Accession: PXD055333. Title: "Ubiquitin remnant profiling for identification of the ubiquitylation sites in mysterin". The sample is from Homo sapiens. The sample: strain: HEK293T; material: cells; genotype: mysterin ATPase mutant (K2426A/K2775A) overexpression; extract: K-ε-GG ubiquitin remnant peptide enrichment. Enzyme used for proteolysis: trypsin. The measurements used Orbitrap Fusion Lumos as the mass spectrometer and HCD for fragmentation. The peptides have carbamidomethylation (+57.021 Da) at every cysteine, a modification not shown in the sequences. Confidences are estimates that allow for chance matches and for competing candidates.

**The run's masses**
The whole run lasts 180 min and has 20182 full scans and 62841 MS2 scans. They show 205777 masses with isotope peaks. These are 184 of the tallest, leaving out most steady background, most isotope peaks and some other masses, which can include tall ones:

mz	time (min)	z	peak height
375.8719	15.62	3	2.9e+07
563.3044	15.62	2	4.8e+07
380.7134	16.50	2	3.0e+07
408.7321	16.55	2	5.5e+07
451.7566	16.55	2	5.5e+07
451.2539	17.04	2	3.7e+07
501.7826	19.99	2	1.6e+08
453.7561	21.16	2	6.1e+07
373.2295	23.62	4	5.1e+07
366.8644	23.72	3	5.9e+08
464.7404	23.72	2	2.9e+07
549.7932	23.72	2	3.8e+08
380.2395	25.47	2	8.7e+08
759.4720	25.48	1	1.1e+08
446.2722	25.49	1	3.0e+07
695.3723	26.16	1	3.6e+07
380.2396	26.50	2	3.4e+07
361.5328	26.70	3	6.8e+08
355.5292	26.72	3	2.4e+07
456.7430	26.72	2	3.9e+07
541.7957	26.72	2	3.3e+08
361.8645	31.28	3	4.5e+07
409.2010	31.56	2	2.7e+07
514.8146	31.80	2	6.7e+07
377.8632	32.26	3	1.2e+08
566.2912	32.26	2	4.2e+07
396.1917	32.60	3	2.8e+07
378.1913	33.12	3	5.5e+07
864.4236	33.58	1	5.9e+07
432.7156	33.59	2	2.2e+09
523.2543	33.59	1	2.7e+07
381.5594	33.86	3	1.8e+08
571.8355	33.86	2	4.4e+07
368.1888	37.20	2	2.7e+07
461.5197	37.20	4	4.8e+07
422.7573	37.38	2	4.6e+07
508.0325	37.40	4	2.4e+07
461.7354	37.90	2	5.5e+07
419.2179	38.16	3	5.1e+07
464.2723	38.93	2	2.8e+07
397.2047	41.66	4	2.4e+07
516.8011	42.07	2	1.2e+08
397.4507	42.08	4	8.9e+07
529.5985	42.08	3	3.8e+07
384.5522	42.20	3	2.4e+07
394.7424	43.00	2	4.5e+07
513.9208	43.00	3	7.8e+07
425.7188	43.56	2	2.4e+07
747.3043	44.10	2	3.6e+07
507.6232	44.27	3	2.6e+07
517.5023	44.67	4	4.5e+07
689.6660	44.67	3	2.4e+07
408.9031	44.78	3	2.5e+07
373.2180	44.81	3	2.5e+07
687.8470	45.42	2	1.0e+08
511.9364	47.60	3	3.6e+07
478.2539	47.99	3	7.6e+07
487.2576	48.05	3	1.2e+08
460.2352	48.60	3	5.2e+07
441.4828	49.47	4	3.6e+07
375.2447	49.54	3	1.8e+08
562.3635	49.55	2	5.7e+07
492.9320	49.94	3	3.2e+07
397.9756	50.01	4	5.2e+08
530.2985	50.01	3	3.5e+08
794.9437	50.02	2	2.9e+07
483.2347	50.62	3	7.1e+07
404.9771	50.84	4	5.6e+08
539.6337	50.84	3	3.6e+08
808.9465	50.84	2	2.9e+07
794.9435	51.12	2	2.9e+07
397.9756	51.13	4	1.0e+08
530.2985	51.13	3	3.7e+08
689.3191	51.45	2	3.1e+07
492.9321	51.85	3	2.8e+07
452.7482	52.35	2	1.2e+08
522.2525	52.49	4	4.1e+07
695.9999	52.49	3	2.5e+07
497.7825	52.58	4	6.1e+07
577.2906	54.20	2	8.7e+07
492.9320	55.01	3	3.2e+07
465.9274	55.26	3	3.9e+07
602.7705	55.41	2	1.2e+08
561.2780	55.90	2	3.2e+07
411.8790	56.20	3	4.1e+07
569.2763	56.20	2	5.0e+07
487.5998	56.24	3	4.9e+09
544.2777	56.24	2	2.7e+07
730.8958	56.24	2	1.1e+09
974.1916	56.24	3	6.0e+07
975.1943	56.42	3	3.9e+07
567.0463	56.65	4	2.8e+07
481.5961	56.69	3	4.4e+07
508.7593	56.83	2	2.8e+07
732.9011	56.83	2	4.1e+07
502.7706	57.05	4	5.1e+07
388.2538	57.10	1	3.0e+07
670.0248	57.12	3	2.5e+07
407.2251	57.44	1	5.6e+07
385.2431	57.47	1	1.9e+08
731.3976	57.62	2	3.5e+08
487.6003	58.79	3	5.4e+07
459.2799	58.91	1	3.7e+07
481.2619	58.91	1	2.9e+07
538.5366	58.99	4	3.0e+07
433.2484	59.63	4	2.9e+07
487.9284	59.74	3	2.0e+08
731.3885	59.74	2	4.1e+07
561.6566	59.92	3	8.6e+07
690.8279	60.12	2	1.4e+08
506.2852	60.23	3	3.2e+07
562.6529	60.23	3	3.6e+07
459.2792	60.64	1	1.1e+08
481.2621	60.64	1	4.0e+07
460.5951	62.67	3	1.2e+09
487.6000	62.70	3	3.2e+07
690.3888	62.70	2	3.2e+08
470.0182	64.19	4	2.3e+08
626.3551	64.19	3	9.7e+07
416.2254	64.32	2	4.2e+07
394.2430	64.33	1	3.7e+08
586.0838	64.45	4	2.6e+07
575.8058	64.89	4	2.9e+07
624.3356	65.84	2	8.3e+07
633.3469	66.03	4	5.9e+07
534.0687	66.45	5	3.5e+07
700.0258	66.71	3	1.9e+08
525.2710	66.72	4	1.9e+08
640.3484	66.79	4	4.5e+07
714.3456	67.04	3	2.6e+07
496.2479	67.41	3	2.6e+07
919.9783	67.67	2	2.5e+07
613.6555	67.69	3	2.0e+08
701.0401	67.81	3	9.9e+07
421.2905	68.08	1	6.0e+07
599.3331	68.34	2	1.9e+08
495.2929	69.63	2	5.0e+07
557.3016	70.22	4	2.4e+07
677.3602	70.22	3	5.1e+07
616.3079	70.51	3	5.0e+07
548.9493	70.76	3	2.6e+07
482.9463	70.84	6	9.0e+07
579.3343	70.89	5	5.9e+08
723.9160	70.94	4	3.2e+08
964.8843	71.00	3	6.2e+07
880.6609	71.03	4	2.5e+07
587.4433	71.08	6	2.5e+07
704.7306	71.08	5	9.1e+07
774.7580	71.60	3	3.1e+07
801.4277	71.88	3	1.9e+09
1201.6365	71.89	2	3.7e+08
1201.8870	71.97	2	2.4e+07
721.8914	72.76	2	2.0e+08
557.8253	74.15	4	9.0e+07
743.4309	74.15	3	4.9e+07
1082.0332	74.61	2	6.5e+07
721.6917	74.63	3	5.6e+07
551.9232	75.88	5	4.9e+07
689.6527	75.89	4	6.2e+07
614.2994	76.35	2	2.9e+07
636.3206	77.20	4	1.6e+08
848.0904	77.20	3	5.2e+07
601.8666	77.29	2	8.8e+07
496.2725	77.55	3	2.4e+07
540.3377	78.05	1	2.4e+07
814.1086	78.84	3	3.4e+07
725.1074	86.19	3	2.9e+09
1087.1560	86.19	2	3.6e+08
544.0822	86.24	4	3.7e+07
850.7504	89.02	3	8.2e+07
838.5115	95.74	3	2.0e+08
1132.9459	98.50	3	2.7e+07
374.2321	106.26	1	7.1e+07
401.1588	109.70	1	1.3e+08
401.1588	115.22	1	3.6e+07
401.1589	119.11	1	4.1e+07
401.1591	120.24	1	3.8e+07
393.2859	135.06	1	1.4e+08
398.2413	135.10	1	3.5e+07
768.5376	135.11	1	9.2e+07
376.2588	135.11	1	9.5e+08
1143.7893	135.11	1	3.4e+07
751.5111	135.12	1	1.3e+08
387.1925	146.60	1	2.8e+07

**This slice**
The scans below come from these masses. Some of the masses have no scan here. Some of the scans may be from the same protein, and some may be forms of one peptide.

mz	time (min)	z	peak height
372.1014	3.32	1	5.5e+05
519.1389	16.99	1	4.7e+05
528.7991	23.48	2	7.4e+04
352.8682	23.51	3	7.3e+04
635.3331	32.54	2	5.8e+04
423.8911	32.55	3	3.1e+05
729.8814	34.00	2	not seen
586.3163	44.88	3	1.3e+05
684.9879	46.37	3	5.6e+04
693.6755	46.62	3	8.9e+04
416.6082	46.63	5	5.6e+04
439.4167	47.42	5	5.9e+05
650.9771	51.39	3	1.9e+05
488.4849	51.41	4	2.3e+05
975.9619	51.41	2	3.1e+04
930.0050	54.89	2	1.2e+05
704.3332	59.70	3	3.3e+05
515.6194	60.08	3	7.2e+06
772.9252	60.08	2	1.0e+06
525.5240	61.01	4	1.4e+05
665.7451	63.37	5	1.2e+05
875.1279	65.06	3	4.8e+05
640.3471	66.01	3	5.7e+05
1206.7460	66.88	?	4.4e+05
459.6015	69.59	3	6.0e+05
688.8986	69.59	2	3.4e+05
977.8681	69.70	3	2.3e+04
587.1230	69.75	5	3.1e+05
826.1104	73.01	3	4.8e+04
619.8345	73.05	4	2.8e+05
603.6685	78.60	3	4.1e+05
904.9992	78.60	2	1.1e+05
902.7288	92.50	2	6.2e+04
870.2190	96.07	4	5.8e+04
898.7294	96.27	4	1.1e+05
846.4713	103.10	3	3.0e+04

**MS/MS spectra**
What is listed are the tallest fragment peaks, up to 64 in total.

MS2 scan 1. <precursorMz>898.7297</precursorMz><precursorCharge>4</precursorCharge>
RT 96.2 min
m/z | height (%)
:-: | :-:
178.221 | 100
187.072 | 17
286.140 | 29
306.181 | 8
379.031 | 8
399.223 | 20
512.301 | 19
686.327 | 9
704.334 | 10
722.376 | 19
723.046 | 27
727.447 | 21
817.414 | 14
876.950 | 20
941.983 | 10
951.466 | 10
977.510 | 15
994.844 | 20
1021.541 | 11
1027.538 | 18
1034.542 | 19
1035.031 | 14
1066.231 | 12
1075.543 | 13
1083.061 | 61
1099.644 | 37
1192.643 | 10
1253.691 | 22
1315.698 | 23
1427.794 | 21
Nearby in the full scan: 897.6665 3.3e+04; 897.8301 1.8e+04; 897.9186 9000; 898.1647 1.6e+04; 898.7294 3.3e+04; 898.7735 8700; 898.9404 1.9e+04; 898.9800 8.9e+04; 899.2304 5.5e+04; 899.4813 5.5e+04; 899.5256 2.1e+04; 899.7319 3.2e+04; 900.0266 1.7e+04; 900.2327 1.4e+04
Interpreted peaks: y10 (1253.69); y16++ (941.98); y17++ +A (977.51); y18++ +N (1034.54); y19++ +P (1083.06); y19+++ (722.38); b2 +DA (187.07); b3 +V (286.14); b4 +L (399.22); b5 +L (512.30); b13 (1427.79); b28+++ (1027.54)
Ranking:
1. DAVLLVFANKQDLPNAMNAAEITDK(gg)LGLHSLR (probable, 90%)
Source protein: ADP-ribosylation factor 1 (ARF1, P84077) (or a close relative)

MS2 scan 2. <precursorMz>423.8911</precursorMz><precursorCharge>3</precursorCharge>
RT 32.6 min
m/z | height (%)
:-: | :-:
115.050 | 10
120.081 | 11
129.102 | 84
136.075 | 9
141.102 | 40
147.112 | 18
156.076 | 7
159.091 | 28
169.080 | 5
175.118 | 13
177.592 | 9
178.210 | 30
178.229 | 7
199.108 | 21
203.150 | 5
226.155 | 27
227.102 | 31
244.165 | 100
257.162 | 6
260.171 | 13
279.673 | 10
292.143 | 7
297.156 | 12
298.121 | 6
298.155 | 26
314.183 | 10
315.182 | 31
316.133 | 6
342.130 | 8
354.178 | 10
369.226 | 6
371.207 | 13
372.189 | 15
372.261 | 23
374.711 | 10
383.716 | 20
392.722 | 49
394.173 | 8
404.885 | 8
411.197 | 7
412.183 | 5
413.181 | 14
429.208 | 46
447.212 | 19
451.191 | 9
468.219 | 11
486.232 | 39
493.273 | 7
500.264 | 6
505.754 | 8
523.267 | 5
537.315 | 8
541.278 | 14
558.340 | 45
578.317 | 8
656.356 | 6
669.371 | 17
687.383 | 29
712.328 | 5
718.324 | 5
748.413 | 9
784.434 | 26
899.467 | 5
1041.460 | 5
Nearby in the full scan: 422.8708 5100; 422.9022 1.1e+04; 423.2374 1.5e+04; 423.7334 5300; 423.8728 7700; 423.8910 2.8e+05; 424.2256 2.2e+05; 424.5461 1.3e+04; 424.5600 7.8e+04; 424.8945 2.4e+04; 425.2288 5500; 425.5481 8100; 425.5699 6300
Interpreted peaks: y1 +K (147.11); y2 +P (244.17); y3 +K (372.26); y4 +W (558.34); y4++ (279.67); y5 +E (687.38); y6 +P (784.43); y6++ (392.72); y7 +D (899.47); b2 +K(gg)Q (371.21); b3 +D (486.23); b4++ +P (292.14); b5 +E (712.33); y1-H2O (129.10); y2-H2O (226.16); y5-H2O (669.37); y6-H2O++ (383.72); y8-NH3++ (505.75); b2-NH3 (354.18); b2-NH3++ (177.59); b3-H2O (468.22); internal PE-CO (199.11); internal PE (227.10); internal WK (315.18); internal DPE (342.13); internal PEW (413.18); internal PEWK (541.28); imm(W) (159.09)
Ranking:
1. K(gg)QDPEWKPK (secure, 99%)
Source protein: Coiled-coil domain-containing protein 50 (CCDC50, Q8IVM0)

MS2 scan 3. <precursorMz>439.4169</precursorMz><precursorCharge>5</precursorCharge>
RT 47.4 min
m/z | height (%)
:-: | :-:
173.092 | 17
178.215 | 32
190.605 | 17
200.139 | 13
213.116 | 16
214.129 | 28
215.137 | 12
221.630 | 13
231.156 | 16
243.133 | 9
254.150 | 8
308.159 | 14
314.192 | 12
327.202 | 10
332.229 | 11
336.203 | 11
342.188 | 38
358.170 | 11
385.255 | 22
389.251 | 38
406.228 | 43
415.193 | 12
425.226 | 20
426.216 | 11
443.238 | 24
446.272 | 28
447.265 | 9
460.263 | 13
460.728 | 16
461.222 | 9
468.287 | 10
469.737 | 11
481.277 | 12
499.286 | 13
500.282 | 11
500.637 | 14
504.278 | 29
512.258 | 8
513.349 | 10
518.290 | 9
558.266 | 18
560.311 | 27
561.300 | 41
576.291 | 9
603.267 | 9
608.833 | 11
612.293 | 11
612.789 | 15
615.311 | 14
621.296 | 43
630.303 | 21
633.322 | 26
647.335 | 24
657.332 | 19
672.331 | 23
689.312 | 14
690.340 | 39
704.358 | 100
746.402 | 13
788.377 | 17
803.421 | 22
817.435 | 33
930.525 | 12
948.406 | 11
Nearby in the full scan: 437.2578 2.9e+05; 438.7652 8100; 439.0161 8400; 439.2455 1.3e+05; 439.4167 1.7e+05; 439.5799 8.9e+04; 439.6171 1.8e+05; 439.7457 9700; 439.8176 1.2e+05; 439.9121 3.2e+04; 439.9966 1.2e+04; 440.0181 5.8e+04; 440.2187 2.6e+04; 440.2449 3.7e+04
Interpreted peaks: y2 +K(gg)K (389.25); y3 +G (446.27); y4 +D (561.30); y5 +E (690.34); y6 +L (803.42); b2 +RG (214.13); b3 +Q (342.19); b4 +T (443.24); b5 +C (603.27); b8++ +VVH (469.74); b11++ +YTG (630.30); y5-H2O (672.33); b4-H2O (425.23); b4-H2O++ (213.12); b8-H2O++ (460.73); b8-NH3++ (461.22); b11-H2O++ (621.30); a3 (314.19); internal VVH (336.20); internal DGK(gg) (415.19)
Ranking:
1. RGQTCVVHYTGMLEDGK(gg)K (favoured, 80%)
2. RGQTCVVHYTGMLEDGKK(gg) (outside chance, 15%)
The doubt is over which residue is modified.
Source protein: Peptidyl-prolyl cis-trans isomerase FKBP1A (FKBP1A, P62942)

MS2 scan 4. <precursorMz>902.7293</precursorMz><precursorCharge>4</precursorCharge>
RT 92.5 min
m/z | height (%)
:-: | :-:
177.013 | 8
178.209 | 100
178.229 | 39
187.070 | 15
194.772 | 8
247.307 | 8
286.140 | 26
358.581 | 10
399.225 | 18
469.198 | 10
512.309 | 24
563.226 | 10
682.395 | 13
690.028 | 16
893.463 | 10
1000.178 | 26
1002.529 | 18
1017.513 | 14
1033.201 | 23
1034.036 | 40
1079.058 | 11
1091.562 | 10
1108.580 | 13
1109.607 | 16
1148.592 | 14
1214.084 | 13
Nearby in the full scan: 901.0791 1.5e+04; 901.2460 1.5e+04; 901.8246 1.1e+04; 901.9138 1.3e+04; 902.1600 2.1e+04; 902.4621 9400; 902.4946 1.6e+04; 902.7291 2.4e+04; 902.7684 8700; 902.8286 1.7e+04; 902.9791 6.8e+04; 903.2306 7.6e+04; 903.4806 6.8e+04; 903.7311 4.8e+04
Against scan 1, the neutral mass is about 16.00 Da heavier. Recurring here: that scan's b2, b3, b4 and b5.
Interpreted peaks: y6 (682.40); y19++ (1034.04); b2 +DA (187.07); b3 +V (286.14); b4 +L (399.23); b5 +L (512.31)
Ranking:
1. DAVLLVFANK(gg)QDLPNAM(ox)NAAEITDKLGLHSLR (uncertain, 60%)
Source protein: ADP-ribosylation factor 1 (ARF1, P84077) (or a close relative), if the peptide is right

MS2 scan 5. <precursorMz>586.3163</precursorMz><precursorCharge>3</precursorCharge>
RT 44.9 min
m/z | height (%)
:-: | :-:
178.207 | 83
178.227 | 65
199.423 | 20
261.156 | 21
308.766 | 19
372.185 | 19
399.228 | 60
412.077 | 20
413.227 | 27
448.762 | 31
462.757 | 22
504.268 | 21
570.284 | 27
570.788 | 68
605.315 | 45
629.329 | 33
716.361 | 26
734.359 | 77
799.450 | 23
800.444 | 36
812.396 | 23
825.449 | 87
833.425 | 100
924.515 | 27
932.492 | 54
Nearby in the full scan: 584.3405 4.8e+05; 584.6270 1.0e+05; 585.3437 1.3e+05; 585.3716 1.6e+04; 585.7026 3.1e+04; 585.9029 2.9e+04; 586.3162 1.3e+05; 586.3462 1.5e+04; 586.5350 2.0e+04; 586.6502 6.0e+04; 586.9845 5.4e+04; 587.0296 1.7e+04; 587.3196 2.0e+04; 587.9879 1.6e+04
Interpreted peaks: y4 (504.27); y5 +T (605.32); y6 +E (734.36); y7 +V (833.43); y8 +V (932.49); b2 +K(gg)E (372.19); b4 +KE (629.33); b6 +PV (825.45); b6++ (413.23); b7 +V (924.52); b7++ (462.76)
Ranking:
1. K(gg)EKEPVVVETVEEK (favoured, 80%)
2. KEK(gg)EPVVVETVEEK (outside chance, 15%)
The doubt is over which residue is modified.
Source protein: Large ribosomal subunit protein mL50 (MRPL50, Q8N5N7)

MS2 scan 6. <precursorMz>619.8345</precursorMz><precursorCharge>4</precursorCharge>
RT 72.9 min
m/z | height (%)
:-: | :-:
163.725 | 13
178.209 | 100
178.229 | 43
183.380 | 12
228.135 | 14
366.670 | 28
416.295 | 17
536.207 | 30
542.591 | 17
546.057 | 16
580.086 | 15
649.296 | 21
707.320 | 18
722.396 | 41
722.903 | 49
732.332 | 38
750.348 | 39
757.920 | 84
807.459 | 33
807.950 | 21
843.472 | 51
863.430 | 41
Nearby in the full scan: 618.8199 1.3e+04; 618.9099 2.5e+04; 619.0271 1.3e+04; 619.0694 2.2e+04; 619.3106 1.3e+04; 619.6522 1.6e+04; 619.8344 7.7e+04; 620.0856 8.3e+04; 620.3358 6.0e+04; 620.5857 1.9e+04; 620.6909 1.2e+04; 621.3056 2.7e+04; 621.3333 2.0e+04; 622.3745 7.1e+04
Interpreted peaks: y6 (843.47); y12++ (722.40); y13++ +A (757.92); y14++ +V (807.46); b5 (536.21); b6 +L (649.30); b7 +T (750.35); b8 +L (863.43); b7-H2O (732.33); b7-H2O++ (366.67); internal VAG (228.14); y12++ isotope (722.90)
Ranking:
1. HDDPALTLVAGLTSNKPTDK(gg)LR (probable, 85%)
2. HDDPALTLVAGLTSNK(gg)PTDKLR (outside chance, 5%)
The doubt is over which residue is modified.
Source protein: Pyridoxal-dependent decarboxylase domain-containing protein 1 (PDXDC1, Q6P996)

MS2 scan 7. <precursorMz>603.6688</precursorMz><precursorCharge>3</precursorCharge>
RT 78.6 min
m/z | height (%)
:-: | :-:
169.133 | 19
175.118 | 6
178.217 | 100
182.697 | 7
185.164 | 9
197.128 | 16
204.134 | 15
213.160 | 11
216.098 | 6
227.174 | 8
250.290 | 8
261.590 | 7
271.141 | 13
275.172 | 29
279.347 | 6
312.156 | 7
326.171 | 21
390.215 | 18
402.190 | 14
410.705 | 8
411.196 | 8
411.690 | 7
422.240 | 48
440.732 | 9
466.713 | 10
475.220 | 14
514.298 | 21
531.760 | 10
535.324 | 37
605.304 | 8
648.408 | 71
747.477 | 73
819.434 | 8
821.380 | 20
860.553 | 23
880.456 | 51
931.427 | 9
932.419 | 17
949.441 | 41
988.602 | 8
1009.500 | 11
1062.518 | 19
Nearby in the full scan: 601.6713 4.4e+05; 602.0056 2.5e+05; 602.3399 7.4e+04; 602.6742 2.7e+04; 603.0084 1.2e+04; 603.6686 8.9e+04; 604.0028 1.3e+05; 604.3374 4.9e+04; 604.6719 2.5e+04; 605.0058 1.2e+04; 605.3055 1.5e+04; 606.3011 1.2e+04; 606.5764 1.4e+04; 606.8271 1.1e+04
Interpreted peaks: y2 +GK (204.13); y3 +A (275.17); y4 +F (422.24); y5 +I (535.32); y6 +L (648.41); y7 +V (747.48); y8 +L (860.55); y9 +Q (988.60); b2 +FK(gg) (390.22); b4 +SQ (605.30); b6 +TD (821.38); b6++ (411.20); b7 +Q (949.44); b7++ (475.22); b8 +L (1062.52); b8++ (531.76); b6-H2O++ (402.19); b7-H2O (931.43); b7-NH3 (932.42); b7-NH3++ (466.71); internal LV-CO (185.16); internal LV (213.16); internal SQ (216.10); internal LI (227.17)
Ranking:
1. FK(gg)SQTDQLVLIFAGK (secure, 99%)
Source protein: Ubiquilin-2 (UBQLN2, Q9UHD9)

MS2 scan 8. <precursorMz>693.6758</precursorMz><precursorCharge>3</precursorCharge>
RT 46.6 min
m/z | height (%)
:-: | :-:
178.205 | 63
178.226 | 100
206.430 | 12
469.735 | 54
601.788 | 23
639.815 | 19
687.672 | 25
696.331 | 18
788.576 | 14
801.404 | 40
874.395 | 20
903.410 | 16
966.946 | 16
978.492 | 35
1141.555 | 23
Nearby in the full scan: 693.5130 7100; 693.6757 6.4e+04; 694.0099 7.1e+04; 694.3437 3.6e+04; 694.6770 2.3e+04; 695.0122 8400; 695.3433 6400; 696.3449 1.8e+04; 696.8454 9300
Interpreted peaks: y9 (978.49); y10 +Y (1141.56); y11++ +H (639.82); b7 (801.40); b8++ +H (469.74); b10++ +YT (601.79); b15++ (874.40); b17++ +GK (966.95); prec-H2O+++ (687.67)
Ranking:
1. RGQTCVVHYTGMLEDGKK (probable, 90%)
Source protein: Peptidyl-prolyl cis-trans isomerase FKBP1A (FKBP1A, P62942)

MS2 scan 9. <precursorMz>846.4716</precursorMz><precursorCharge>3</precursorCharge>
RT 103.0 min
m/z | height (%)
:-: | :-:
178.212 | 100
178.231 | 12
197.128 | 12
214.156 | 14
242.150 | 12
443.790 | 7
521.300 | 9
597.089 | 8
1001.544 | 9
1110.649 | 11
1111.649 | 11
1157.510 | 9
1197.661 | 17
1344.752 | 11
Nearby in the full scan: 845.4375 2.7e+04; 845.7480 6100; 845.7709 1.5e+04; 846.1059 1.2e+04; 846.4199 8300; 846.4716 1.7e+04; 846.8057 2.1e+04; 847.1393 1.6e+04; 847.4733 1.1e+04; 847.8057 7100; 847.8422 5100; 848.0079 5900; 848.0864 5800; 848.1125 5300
Interpreted peaks: y9 (1110.65); y10 +S (1197.66); y11 +F (1344.75); b2 +QI (242.15); a2 (214.16); y9 isotope (1111.65)
Ranking:
1. QIPVVGSVLNWFSPVQALQK(gg)GR (uncertain, 60%)
Source protein: Pyridoxal-dependent decarboxylase domain-containing protein 1 (PDXDC1, Q6P996), if the peptide is right

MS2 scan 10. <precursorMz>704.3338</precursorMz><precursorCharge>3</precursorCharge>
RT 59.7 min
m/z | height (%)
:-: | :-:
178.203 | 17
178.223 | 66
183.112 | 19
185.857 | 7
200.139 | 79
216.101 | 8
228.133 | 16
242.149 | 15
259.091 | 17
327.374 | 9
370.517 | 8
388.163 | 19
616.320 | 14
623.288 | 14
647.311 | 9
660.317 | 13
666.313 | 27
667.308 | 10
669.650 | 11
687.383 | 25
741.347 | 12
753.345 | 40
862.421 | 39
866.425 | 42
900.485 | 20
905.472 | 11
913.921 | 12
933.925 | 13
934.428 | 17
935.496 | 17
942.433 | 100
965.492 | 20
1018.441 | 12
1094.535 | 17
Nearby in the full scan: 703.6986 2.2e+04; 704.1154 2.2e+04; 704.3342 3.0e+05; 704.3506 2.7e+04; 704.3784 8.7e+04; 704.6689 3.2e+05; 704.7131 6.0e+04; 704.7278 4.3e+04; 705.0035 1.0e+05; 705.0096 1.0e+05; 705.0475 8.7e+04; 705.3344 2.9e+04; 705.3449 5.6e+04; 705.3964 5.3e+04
Interpreted peaks: y5 (666.31); y6 +S (753.35); y7 +L (866.43); y8 +V (965.49); y9 +E (1094.54); y12++ +YSH (741.35); y13++ +K(gg) (862.42); y14++ +C (942.43); b2 +NL (228.13); b3 +C (388.16); b9++ (623.29); y14-NH3++ (933.93); a2 (200.14); internal EE (259.09); y14-NH3++ isotope (934.43)
Ranking:
1. NLCK(gg)YSHEVLSEENFK (secure, 99%)
Source protein: Zinc finger CCCH-type antiviral protein 1 (ZC3HAV1, Q7Z2W4)

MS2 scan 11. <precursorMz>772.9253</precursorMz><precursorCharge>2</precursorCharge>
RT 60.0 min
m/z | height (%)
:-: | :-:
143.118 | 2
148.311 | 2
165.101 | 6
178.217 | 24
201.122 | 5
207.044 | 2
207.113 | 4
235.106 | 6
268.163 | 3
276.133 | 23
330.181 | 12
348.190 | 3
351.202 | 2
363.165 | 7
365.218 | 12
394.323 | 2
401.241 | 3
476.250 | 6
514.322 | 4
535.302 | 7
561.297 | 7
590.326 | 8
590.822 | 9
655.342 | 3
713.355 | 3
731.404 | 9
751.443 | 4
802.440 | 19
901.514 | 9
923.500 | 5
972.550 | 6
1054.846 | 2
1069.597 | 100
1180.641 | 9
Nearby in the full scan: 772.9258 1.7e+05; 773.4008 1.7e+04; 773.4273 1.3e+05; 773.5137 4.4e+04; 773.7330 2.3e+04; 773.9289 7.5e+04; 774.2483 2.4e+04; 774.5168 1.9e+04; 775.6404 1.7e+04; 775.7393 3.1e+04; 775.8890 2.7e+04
Interpreted peaks: y4 (561.30); y6 +GI (731.40); y7 +A (802.44); y8 +V (901.51); y9 +A (972.55); y10 +P (1069.60); y10++ (535.30); b2 +IS (201.12); b3 +F (348.19); b4 +Q (476.25); y11-NH3 (1180.64); y11-H2O++ (590.33); y11-NH3++ (590.82); b3-H2O (330.18); internal SF-CO (207.11); internal SF (235.11); internal PAV (268.16); internal FQ (276.13); internal SFQ (363.17)
Ranking:
1. ISFQPAVAGIK(gg)GDK (probable, 90%)
2. ISFQPAVAGIKGDK(gg) (outside chance, 5%)
The doubt is over which residue is modified.
Source protein: Integral membrane protein 2C (ITM2C, Q9NQX7)

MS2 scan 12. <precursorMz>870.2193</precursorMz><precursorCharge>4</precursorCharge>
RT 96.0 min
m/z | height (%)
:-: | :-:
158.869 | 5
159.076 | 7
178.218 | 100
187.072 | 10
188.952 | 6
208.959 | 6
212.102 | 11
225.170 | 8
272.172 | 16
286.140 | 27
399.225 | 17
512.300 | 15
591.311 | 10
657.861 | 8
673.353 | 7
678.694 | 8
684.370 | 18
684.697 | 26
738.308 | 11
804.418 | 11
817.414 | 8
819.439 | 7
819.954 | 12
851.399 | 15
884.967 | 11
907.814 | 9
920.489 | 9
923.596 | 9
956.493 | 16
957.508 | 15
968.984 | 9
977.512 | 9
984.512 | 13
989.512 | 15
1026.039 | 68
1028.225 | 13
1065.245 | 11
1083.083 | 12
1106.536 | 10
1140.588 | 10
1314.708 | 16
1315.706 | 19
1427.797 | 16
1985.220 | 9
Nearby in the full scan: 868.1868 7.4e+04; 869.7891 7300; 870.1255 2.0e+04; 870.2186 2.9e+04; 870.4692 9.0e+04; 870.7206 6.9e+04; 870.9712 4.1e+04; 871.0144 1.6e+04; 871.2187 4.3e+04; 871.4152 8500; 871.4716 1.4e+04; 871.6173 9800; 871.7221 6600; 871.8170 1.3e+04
Compared with scan 1, this peptide measures about 114.04 Da lighter. The peaks in common include scan 1's b2, b3, b4, b5 and b13. Moved by the same mass, divided by the ion's charge: that scan's b28+++ to 989.51, y16++ to 884.97, y17++ to 920.49, y18++ to 977.51, y19++ to 1026.04.
Interpreted peaks: y8 (923.60); y15++ (819.44); y16++ +M (884.97); y17++ +A (920.49); y18++ +N (977.51); y19++ +P (1026.04); y19+++ (684.37); y26+++ (956.49); b2 +DA (187.07); b3 +V (286.14); b4 +L (399.23); b5 +L (512.30); b12 (1314.71); b12++ (657.86); b13 +L (1427.80); b15++ +PN (819.95); b28+++ (989.51); b18-H2O++ (968.98); a2 (159.08); internal PN (212.10); b12 isotope (1315.71)
Ranking:
1. DAVLLVFANKQDLPNAMNAAEITDKLGLHSLR (probable, 90%)
Source protein: ADP-ribosylation factor 1 (ARF1, P84077) (or a close relative)

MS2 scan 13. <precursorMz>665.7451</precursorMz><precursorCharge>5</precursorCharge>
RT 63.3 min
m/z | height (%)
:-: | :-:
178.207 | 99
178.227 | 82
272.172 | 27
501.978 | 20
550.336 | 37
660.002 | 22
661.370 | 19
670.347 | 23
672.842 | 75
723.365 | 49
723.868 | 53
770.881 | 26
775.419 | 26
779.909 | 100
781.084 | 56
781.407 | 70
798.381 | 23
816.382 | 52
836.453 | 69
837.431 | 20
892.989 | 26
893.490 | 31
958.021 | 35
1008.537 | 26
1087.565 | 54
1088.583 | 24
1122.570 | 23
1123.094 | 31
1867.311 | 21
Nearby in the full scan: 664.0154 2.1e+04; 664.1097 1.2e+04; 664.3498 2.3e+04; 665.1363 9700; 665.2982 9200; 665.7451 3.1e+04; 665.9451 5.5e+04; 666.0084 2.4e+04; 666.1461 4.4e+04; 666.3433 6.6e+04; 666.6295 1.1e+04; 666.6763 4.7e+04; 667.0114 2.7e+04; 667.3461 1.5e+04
Interpreted peaks: y11++ (672.84); y12++ +T (723.37); y13++ +L (779.91); y14++ +L (836.45); y15++ +I (892.99); y20++ (1122.57); y21+++ +P (781.08); b8 (816.38); b8-H2O (798.38); y12++ isotope (723.87); y15++ isotope (893.49)
Ranking:
1. ADK(gg)ASASAPAPASATEILLTPAREEQPPQHR (probable, 90%)
Source protein: Integral membrane protein 2C (ITM2C, Q9NQX7)

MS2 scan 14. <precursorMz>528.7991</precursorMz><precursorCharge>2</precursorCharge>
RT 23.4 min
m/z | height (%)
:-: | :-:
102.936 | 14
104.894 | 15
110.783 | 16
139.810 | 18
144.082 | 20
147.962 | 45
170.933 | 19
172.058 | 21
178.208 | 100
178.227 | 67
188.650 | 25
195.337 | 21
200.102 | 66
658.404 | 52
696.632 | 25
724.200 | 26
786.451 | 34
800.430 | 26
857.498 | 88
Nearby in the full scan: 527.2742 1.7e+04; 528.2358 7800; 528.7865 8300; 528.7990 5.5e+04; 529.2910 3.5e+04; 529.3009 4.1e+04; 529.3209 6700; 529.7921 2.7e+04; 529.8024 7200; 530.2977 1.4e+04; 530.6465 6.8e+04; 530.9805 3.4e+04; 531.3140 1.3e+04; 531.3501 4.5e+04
Interpreted peaks: y4 (658.40); y5 +Q (786.45); y6 +A (857.50); b2 +AQ (200.10)
Ranking:
1. AQAQLQK(gg)R (probable, 90%)
Source protein: Coiled-coil domain-containing protein 50 (CCDC50, Q8IVM0)

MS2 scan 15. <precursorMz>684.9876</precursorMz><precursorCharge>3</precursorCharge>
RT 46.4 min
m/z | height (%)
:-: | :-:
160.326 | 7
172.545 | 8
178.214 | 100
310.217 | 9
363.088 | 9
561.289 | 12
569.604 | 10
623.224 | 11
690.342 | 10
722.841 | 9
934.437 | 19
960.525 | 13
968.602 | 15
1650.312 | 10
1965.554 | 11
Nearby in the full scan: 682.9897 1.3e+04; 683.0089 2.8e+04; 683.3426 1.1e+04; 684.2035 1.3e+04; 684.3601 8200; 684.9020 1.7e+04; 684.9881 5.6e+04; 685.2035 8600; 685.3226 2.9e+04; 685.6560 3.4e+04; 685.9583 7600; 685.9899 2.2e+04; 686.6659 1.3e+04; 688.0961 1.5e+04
Interpreted peaks: y4 (561.29); y5 +E (690.34); y15++ (934.44)
Ranking:
1. GQTCVVHYTGM(ox)LEDGK(gg)K (uncertain, 55%)
2. GQTCVVHYTGM(ox)LEDGKK(gg) (outside chance, 5%)
The doubt is over which residue is modified.
Source protein: Peptidyl-prolyl cis-trans isomerase FKBP1A (FKBP1A, P62942), if the peptide is right

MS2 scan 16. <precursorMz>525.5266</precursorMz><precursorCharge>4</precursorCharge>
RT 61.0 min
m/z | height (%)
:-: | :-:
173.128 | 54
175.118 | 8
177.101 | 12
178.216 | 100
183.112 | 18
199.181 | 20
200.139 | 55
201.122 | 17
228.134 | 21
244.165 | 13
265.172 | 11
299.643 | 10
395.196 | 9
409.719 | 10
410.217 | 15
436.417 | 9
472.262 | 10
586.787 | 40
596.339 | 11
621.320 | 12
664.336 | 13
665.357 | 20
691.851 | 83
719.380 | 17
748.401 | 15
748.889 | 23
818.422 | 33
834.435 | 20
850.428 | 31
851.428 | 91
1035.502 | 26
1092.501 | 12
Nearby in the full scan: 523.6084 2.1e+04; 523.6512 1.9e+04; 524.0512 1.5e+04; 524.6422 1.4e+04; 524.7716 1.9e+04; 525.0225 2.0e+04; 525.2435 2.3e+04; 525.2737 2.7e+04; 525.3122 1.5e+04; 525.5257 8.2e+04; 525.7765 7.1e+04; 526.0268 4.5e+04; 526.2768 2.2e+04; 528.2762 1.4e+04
Interpreted peaks: y1 +R (175.12); y5 (719.38); y6 +M (850.43); y8 +GQ (1035.50); y9++ +H (586.79); y11++ +PL (691.85); y12++ +I (748.40); y14++ +TA (834.44); b2 +NL (228.13); a2 (200.14)
Ranking:
1. NLGFTAIPLHGQMSQSK(gg)R (secure, 99%)
Source protein: Probable ATP-dependent RNA helicase DDX47 (DDX47, Q9H0S4)

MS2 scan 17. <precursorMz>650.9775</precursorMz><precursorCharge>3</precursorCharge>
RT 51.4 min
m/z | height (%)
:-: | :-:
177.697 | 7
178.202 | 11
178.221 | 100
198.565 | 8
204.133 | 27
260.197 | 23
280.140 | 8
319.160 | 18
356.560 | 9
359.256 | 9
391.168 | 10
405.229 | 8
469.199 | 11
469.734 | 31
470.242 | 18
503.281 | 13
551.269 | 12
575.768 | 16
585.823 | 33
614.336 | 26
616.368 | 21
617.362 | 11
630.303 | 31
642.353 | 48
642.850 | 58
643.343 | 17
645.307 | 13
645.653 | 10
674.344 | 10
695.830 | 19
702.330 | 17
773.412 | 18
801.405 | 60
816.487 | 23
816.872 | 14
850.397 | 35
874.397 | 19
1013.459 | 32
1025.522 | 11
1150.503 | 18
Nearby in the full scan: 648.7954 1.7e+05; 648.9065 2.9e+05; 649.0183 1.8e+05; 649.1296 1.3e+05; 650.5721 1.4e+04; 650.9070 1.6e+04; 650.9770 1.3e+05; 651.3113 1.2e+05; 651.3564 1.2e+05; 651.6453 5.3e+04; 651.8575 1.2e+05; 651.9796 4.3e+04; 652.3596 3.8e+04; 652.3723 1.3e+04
Relative to scan 8, this peptide measures about 128.09 Da lighter. Shared peaks include that scan's b7, b8++ and b15++. Moved by the same mass, divided by the ion's charge: that scan's y9 to 850.40 (y8 here), y10 to 1013.46 (y9 here), y11++ to 575.77 (y10++ here).
Interpreted peaks: y2 +GK (204.13); y3 +D (319.16); y8 (850.40); y9 +Y (1013.46); y10 +H (1150.50); y10++ (575.77); b6 (702.33); b7 +V (801.41); b8++ +H (469.73); b9++ +Y (551.27); b11++ +TG (630.30); b12++ +M (695.83); b14++ +LE (816.87); b15++ +D (874.40); a6 (674.34); a7 (773.41); prec-NH3+++ (645.31)
Ranking:
1. RGQTCVVHYTGMLEDGK (secure, 99%)
Source protein: Peptidyl-prolyl cis-trans isomerase FKBP1A (FKBP1A, P62942)

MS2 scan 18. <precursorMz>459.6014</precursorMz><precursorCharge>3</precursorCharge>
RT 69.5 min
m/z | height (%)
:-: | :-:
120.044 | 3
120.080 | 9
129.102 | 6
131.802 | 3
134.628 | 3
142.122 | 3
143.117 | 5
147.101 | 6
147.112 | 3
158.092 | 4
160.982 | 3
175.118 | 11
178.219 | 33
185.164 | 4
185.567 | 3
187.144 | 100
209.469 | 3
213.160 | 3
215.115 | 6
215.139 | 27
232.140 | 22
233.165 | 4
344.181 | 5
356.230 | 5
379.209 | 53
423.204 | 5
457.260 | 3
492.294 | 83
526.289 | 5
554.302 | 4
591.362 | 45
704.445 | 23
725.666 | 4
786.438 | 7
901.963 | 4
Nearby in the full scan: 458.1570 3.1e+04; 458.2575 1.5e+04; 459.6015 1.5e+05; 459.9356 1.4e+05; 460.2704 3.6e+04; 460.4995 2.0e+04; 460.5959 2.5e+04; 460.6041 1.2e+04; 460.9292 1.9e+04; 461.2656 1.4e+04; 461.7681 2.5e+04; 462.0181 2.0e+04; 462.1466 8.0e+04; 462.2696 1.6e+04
Interpreted peaks: y1 +R (175.12); y2 +G (232.14); y3 +F (379.21); y4 +L (492.29); y5 +V (591.36); y6 +L (704.45); b2 +TL (215.14); b3 +E (344.18); b6 +SK(gg)L (786.44); y1-NH3 (158.09); y2-NH3 (215.12); a2 (187.14); internal LV-CO (185.16); internal LV (213.16); internal K(gg)L (356.23); imm(F) (120.08)
Ranking:
1. TLESK(gg)LVLFGR (secure, 99%)
Source protein: Prenylated Rab acceptor protein 1 (RABAC1, Q9UI14)

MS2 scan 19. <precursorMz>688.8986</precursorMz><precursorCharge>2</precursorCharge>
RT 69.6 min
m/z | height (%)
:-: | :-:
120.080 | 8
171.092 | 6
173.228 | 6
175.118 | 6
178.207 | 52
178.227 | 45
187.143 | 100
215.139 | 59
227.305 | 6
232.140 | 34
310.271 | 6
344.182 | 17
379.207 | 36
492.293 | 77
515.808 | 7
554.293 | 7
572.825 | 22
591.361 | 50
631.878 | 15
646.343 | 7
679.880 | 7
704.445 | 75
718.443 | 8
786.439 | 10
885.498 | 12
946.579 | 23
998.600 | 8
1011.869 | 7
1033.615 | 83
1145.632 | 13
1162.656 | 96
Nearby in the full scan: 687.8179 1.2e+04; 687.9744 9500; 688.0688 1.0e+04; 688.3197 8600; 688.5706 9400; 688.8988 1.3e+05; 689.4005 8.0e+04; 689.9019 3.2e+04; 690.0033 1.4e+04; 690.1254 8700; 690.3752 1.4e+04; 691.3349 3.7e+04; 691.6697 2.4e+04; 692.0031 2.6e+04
The same neutral mass as scan 18, in a different charge state and at about the same time. The peaks in common include that scan's b3, b6, y1, y2, y3, y4, y5 and y6.
Interpreted peaks: y1 +R (175.12); y2 +G (232.14); y3 +F (379.21); y4 +L (492.29); y5 +V (591.36); y6 +L (704.45); y7 +K(gg) (946.58); y8 +S (1033.62); y9 +E (1162.66); b2 +TL (215.14); b3 +E (344.18); b6 +SK(gg)L (786.44); b7 +V (885.50); y9-NH3 (1145.63); y9-H2O++ (572.83); a2 (187.14); imm(F) (120.08)
Ranking:
1. TLESK(gg)LVLFGR (secure, 99%)
Source protein: Prenylated Rab acceptor protein 1 (RABAC1, Q9UI14)

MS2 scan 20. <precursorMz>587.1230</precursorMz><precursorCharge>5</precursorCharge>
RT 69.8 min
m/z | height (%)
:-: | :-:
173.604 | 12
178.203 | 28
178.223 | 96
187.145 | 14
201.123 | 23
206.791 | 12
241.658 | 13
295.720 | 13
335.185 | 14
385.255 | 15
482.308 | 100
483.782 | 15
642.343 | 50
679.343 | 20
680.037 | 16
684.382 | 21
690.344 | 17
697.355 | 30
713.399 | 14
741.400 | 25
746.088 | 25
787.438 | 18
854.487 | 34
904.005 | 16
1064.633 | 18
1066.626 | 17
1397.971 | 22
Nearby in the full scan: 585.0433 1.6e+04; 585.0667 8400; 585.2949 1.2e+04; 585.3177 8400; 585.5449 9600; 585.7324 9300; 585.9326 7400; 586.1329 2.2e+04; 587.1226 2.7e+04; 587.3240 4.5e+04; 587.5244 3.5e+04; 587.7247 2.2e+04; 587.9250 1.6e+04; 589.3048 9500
Interpreted peaks: y3 +PLR (385.26); y4 +P (482.31); y4++ (241.66); y5 +C (642.34); y6 +V (741.40); y7 +L (854.49); y9 +PI (1064.63); y15++ (904.01); b5 (697.36); b5-H2O (679.34); internal TV (201.12)
Ranking:
1. EK(gg)EPVVVETVEEKKEPILVCPPLR (probable, 90%)
Source protein: Large ribosomal subunit protein mL50 (MRPL50, Q8N5N7)

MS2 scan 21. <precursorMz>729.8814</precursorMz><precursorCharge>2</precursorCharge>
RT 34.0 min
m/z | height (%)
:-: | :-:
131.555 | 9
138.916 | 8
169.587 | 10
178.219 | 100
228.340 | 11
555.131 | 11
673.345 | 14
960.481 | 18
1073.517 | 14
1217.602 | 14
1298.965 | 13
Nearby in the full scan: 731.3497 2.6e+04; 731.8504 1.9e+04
Interpreted peaks: y7 (960.48); y9 +EK (1217.60); y10++ +Q (673.35)
Ranking:
1. IQEKK(gg)DEDIAR (favoured, 80%)
2. IQEK(gg)KDEDIAR (outside chance, 5%)
The doubt is over which residue is modified.
Source protein: Coiled-coil domain-containing protein 50 (CCDC50, Q8IVM0)

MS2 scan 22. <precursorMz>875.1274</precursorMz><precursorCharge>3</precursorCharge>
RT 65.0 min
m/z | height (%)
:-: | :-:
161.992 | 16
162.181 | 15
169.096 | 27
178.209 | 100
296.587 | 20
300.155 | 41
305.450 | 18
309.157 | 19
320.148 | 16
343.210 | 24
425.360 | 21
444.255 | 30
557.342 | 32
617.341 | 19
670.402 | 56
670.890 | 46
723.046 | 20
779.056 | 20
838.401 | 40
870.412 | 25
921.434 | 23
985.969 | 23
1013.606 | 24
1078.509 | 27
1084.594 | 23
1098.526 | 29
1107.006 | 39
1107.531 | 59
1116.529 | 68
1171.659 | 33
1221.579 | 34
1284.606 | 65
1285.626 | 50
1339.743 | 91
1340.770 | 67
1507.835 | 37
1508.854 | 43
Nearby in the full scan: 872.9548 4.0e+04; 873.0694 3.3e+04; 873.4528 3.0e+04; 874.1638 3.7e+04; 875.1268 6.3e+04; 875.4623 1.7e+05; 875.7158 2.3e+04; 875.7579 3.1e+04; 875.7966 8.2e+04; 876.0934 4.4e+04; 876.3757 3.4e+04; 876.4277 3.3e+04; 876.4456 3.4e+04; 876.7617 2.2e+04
Interpreted peaks: y3 +PAR (343.21); y4 +T (444.26); y5 +L (557.34); y9 (1013.61); y11 +SA (1171.66); y13 +PA (1339.74); y15 +PA (1507.84); b11 (1116.53); b13 +PA (1284.61); b8-NH3 (870.41); b11-H2O (1098.53)
Ranking:
1. GDKADK(gg)ASASAPAPASATEILLTPAR (uncertain, 55%)
2. GDK(gg)ADKASASAPAPASATEILLTPAR (outside chance, 35%)
The doubt is over which residue is modified.
Source protein: Integral membrane protein 2C (ITM2C, Q9NQX7)

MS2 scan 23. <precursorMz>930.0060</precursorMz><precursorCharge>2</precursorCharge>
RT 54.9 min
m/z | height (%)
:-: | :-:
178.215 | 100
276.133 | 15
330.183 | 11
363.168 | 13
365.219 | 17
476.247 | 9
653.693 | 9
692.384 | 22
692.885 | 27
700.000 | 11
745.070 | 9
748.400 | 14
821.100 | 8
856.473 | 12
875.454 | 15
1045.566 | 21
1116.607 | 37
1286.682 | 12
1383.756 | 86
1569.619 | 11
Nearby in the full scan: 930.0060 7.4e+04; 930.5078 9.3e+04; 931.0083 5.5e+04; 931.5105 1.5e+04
Interpreted peaks: y7 (875.45); y9 +GI (1045.57); y10 +A (1116.61); y12 +AV (1286.68); y13 +P (1383.76); y13++ (692.38); b4 (476.25); b3-H2O (330.18); internal FQ (276.13); internal SFQ (363.17); y13++ isotope (692.89)
Ranking:
1. ISFQPAVAGIKGDK(gg)ADK (uncertain, 45%)
2. ISFQPAVAGIK(gg)GDKADK (uncertain, 40%)
The doubt is over which residue is modified.
Source protein: Integral membrane protein 2C (ITM2C, Q9NQX7)

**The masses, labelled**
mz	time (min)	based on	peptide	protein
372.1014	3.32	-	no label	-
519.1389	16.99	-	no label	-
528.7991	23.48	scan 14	AQAQLQK(gg)R	CCDC50
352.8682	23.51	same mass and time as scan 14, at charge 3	AQAQLQK(gg)R	CCDC50
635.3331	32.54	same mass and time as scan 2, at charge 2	K(gg)QDPEWKPK	CCDC50
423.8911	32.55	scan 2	K(gg)QDPEWKPK	CCDC50
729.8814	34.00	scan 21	IQEKK(gg)DEDIAR (site uncertain)	CCDC50
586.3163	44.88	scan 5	K(gg)EKEPVVVETVEEK (site uncertain)	MRPL50
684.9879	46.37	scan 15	GQTCVVHYTGM(ox)LEDGK(gg)K (uncertain)	FKBP1A, if the peptide is right
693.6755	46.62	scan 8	RGQTCVVHYTGMLEDGKK	FKBP1A
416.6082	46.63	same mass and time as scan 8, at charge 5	RGQTCVVHYTGMLEDGKK	FKBP1A
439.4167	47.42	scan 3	RGQTCVVHYTGMLEDGK(gg)K (site uncertain)	FKBP1A
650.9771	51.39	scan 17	RGQTCVVHYTGMLEDGK	FKBP1A
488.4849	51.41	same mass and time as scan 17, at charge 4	RGQTCVVHYTGMLEDGK	FKBP1A
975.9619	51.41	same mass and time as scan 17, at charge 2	RGQTCVVHYTGMLEDGK	FKBP1A
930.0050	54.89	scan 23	ISFQPAVAGIKGDK(gg)ADK (site uncertain)	ITM2C
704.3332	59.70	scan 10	NLCK(gg)YSHEVLSEENFK	ZC3HAV1
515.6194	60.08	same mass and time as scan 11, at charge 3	ISFQPAVAGIK(gg)GDK (site uncertain)	ITM2C
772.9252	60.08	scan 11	ISFQPAVAGIK(gg)GDK (site uncertain)	ITM2C
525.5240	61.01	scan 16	NLGFTAIPLHGQMSQSK(gg)R	DDX47
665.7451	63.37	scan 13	ADK(gg)ASASAPAPASATEILLTPAREEQPPQHR	ITM2C
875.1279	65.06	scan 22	GDKADK(gg)ASASAPAPASATEILLTPAR (site uncertain)	ITM2C
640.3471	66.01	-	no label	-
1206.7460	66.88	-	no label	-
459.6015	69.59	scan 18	TLESK(gg)LVLFGR	RABAC1
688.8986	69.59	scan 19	TLESK(gg)LVLFGR	RABAC1
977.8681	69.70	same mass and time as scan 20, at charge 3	EK(gg)EPVVVETVEEKKEPILVCPPLR	MRPL50
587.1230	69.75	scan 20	EK(gg)EPVVVETVEEKKEPILVCPPLR	MRPL50
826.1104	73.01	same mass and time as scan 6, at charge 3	HDDPALTLVAGLTSNKPTDK(gg)LR (site uncertain)	PDXDC1
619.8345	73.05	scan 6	HDDPALTLVAGLTSNKPTDK(gg)LR (site uncertain)	PDXDC1
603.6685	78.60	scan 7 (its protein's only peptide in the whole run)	FK(gg)SQTDQLVLIFAGK	UBQLN2 (rests on one peptide)
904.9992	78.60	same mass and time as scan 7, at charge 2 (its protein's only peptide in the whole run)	FK(gg)SQTDQLVLIFAGK	UBQLN2 (rests on one peptide)
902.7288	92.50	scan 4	DAVLLVFANK(gg)QDLPNAM(ox)NAAEITDKLGLHSLR (uncertain)	ARF1 (or a close relative), if the peptide is right
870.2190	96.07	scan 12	DAVLLVFANKQDLPNAMNAAEITDKLGLHSLR	ARF1 (or a close relative)
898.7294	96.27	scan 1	DAVLLVFANKQDLPNAMNAAEITDK(gg)LGLHSLR	ARF1 (or a close relative)
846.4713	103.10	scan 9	QIPVVGSVLNWFSPVQALQK(gg)GR (uncertain)	PDXDC1, if the peptide is right

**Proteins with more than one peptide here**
- Scans 2, 14 and 21: 3 peptides of Coiled-coil domain-containing protein 50 (CCDC50, Q8IVM0). These scans cover residues 69-76, 104-114 and 232-240 of its 306 residues.
- Scans 3, 8 and 17: 2 peptides of Peptidyl-prolyl cis-trans isomerase FKBP1A (FKBP1A, P62942). These scans cover residues 19-36 of its 108 residues. Scan 15 may belong here too.
- Scans 5 and 20: 2 peptides of Large ribosomal subunit protein mL50 (MRPL50, Q8N5N7). These scans cover residues 32-56 of its 158 residues.
- Scans 11, 13, 22 and 23: 4 peptides of Integral membrane protein 2C (ITM2C, Q9NQX7). These scans cover residues 4-48 of its 267 residues.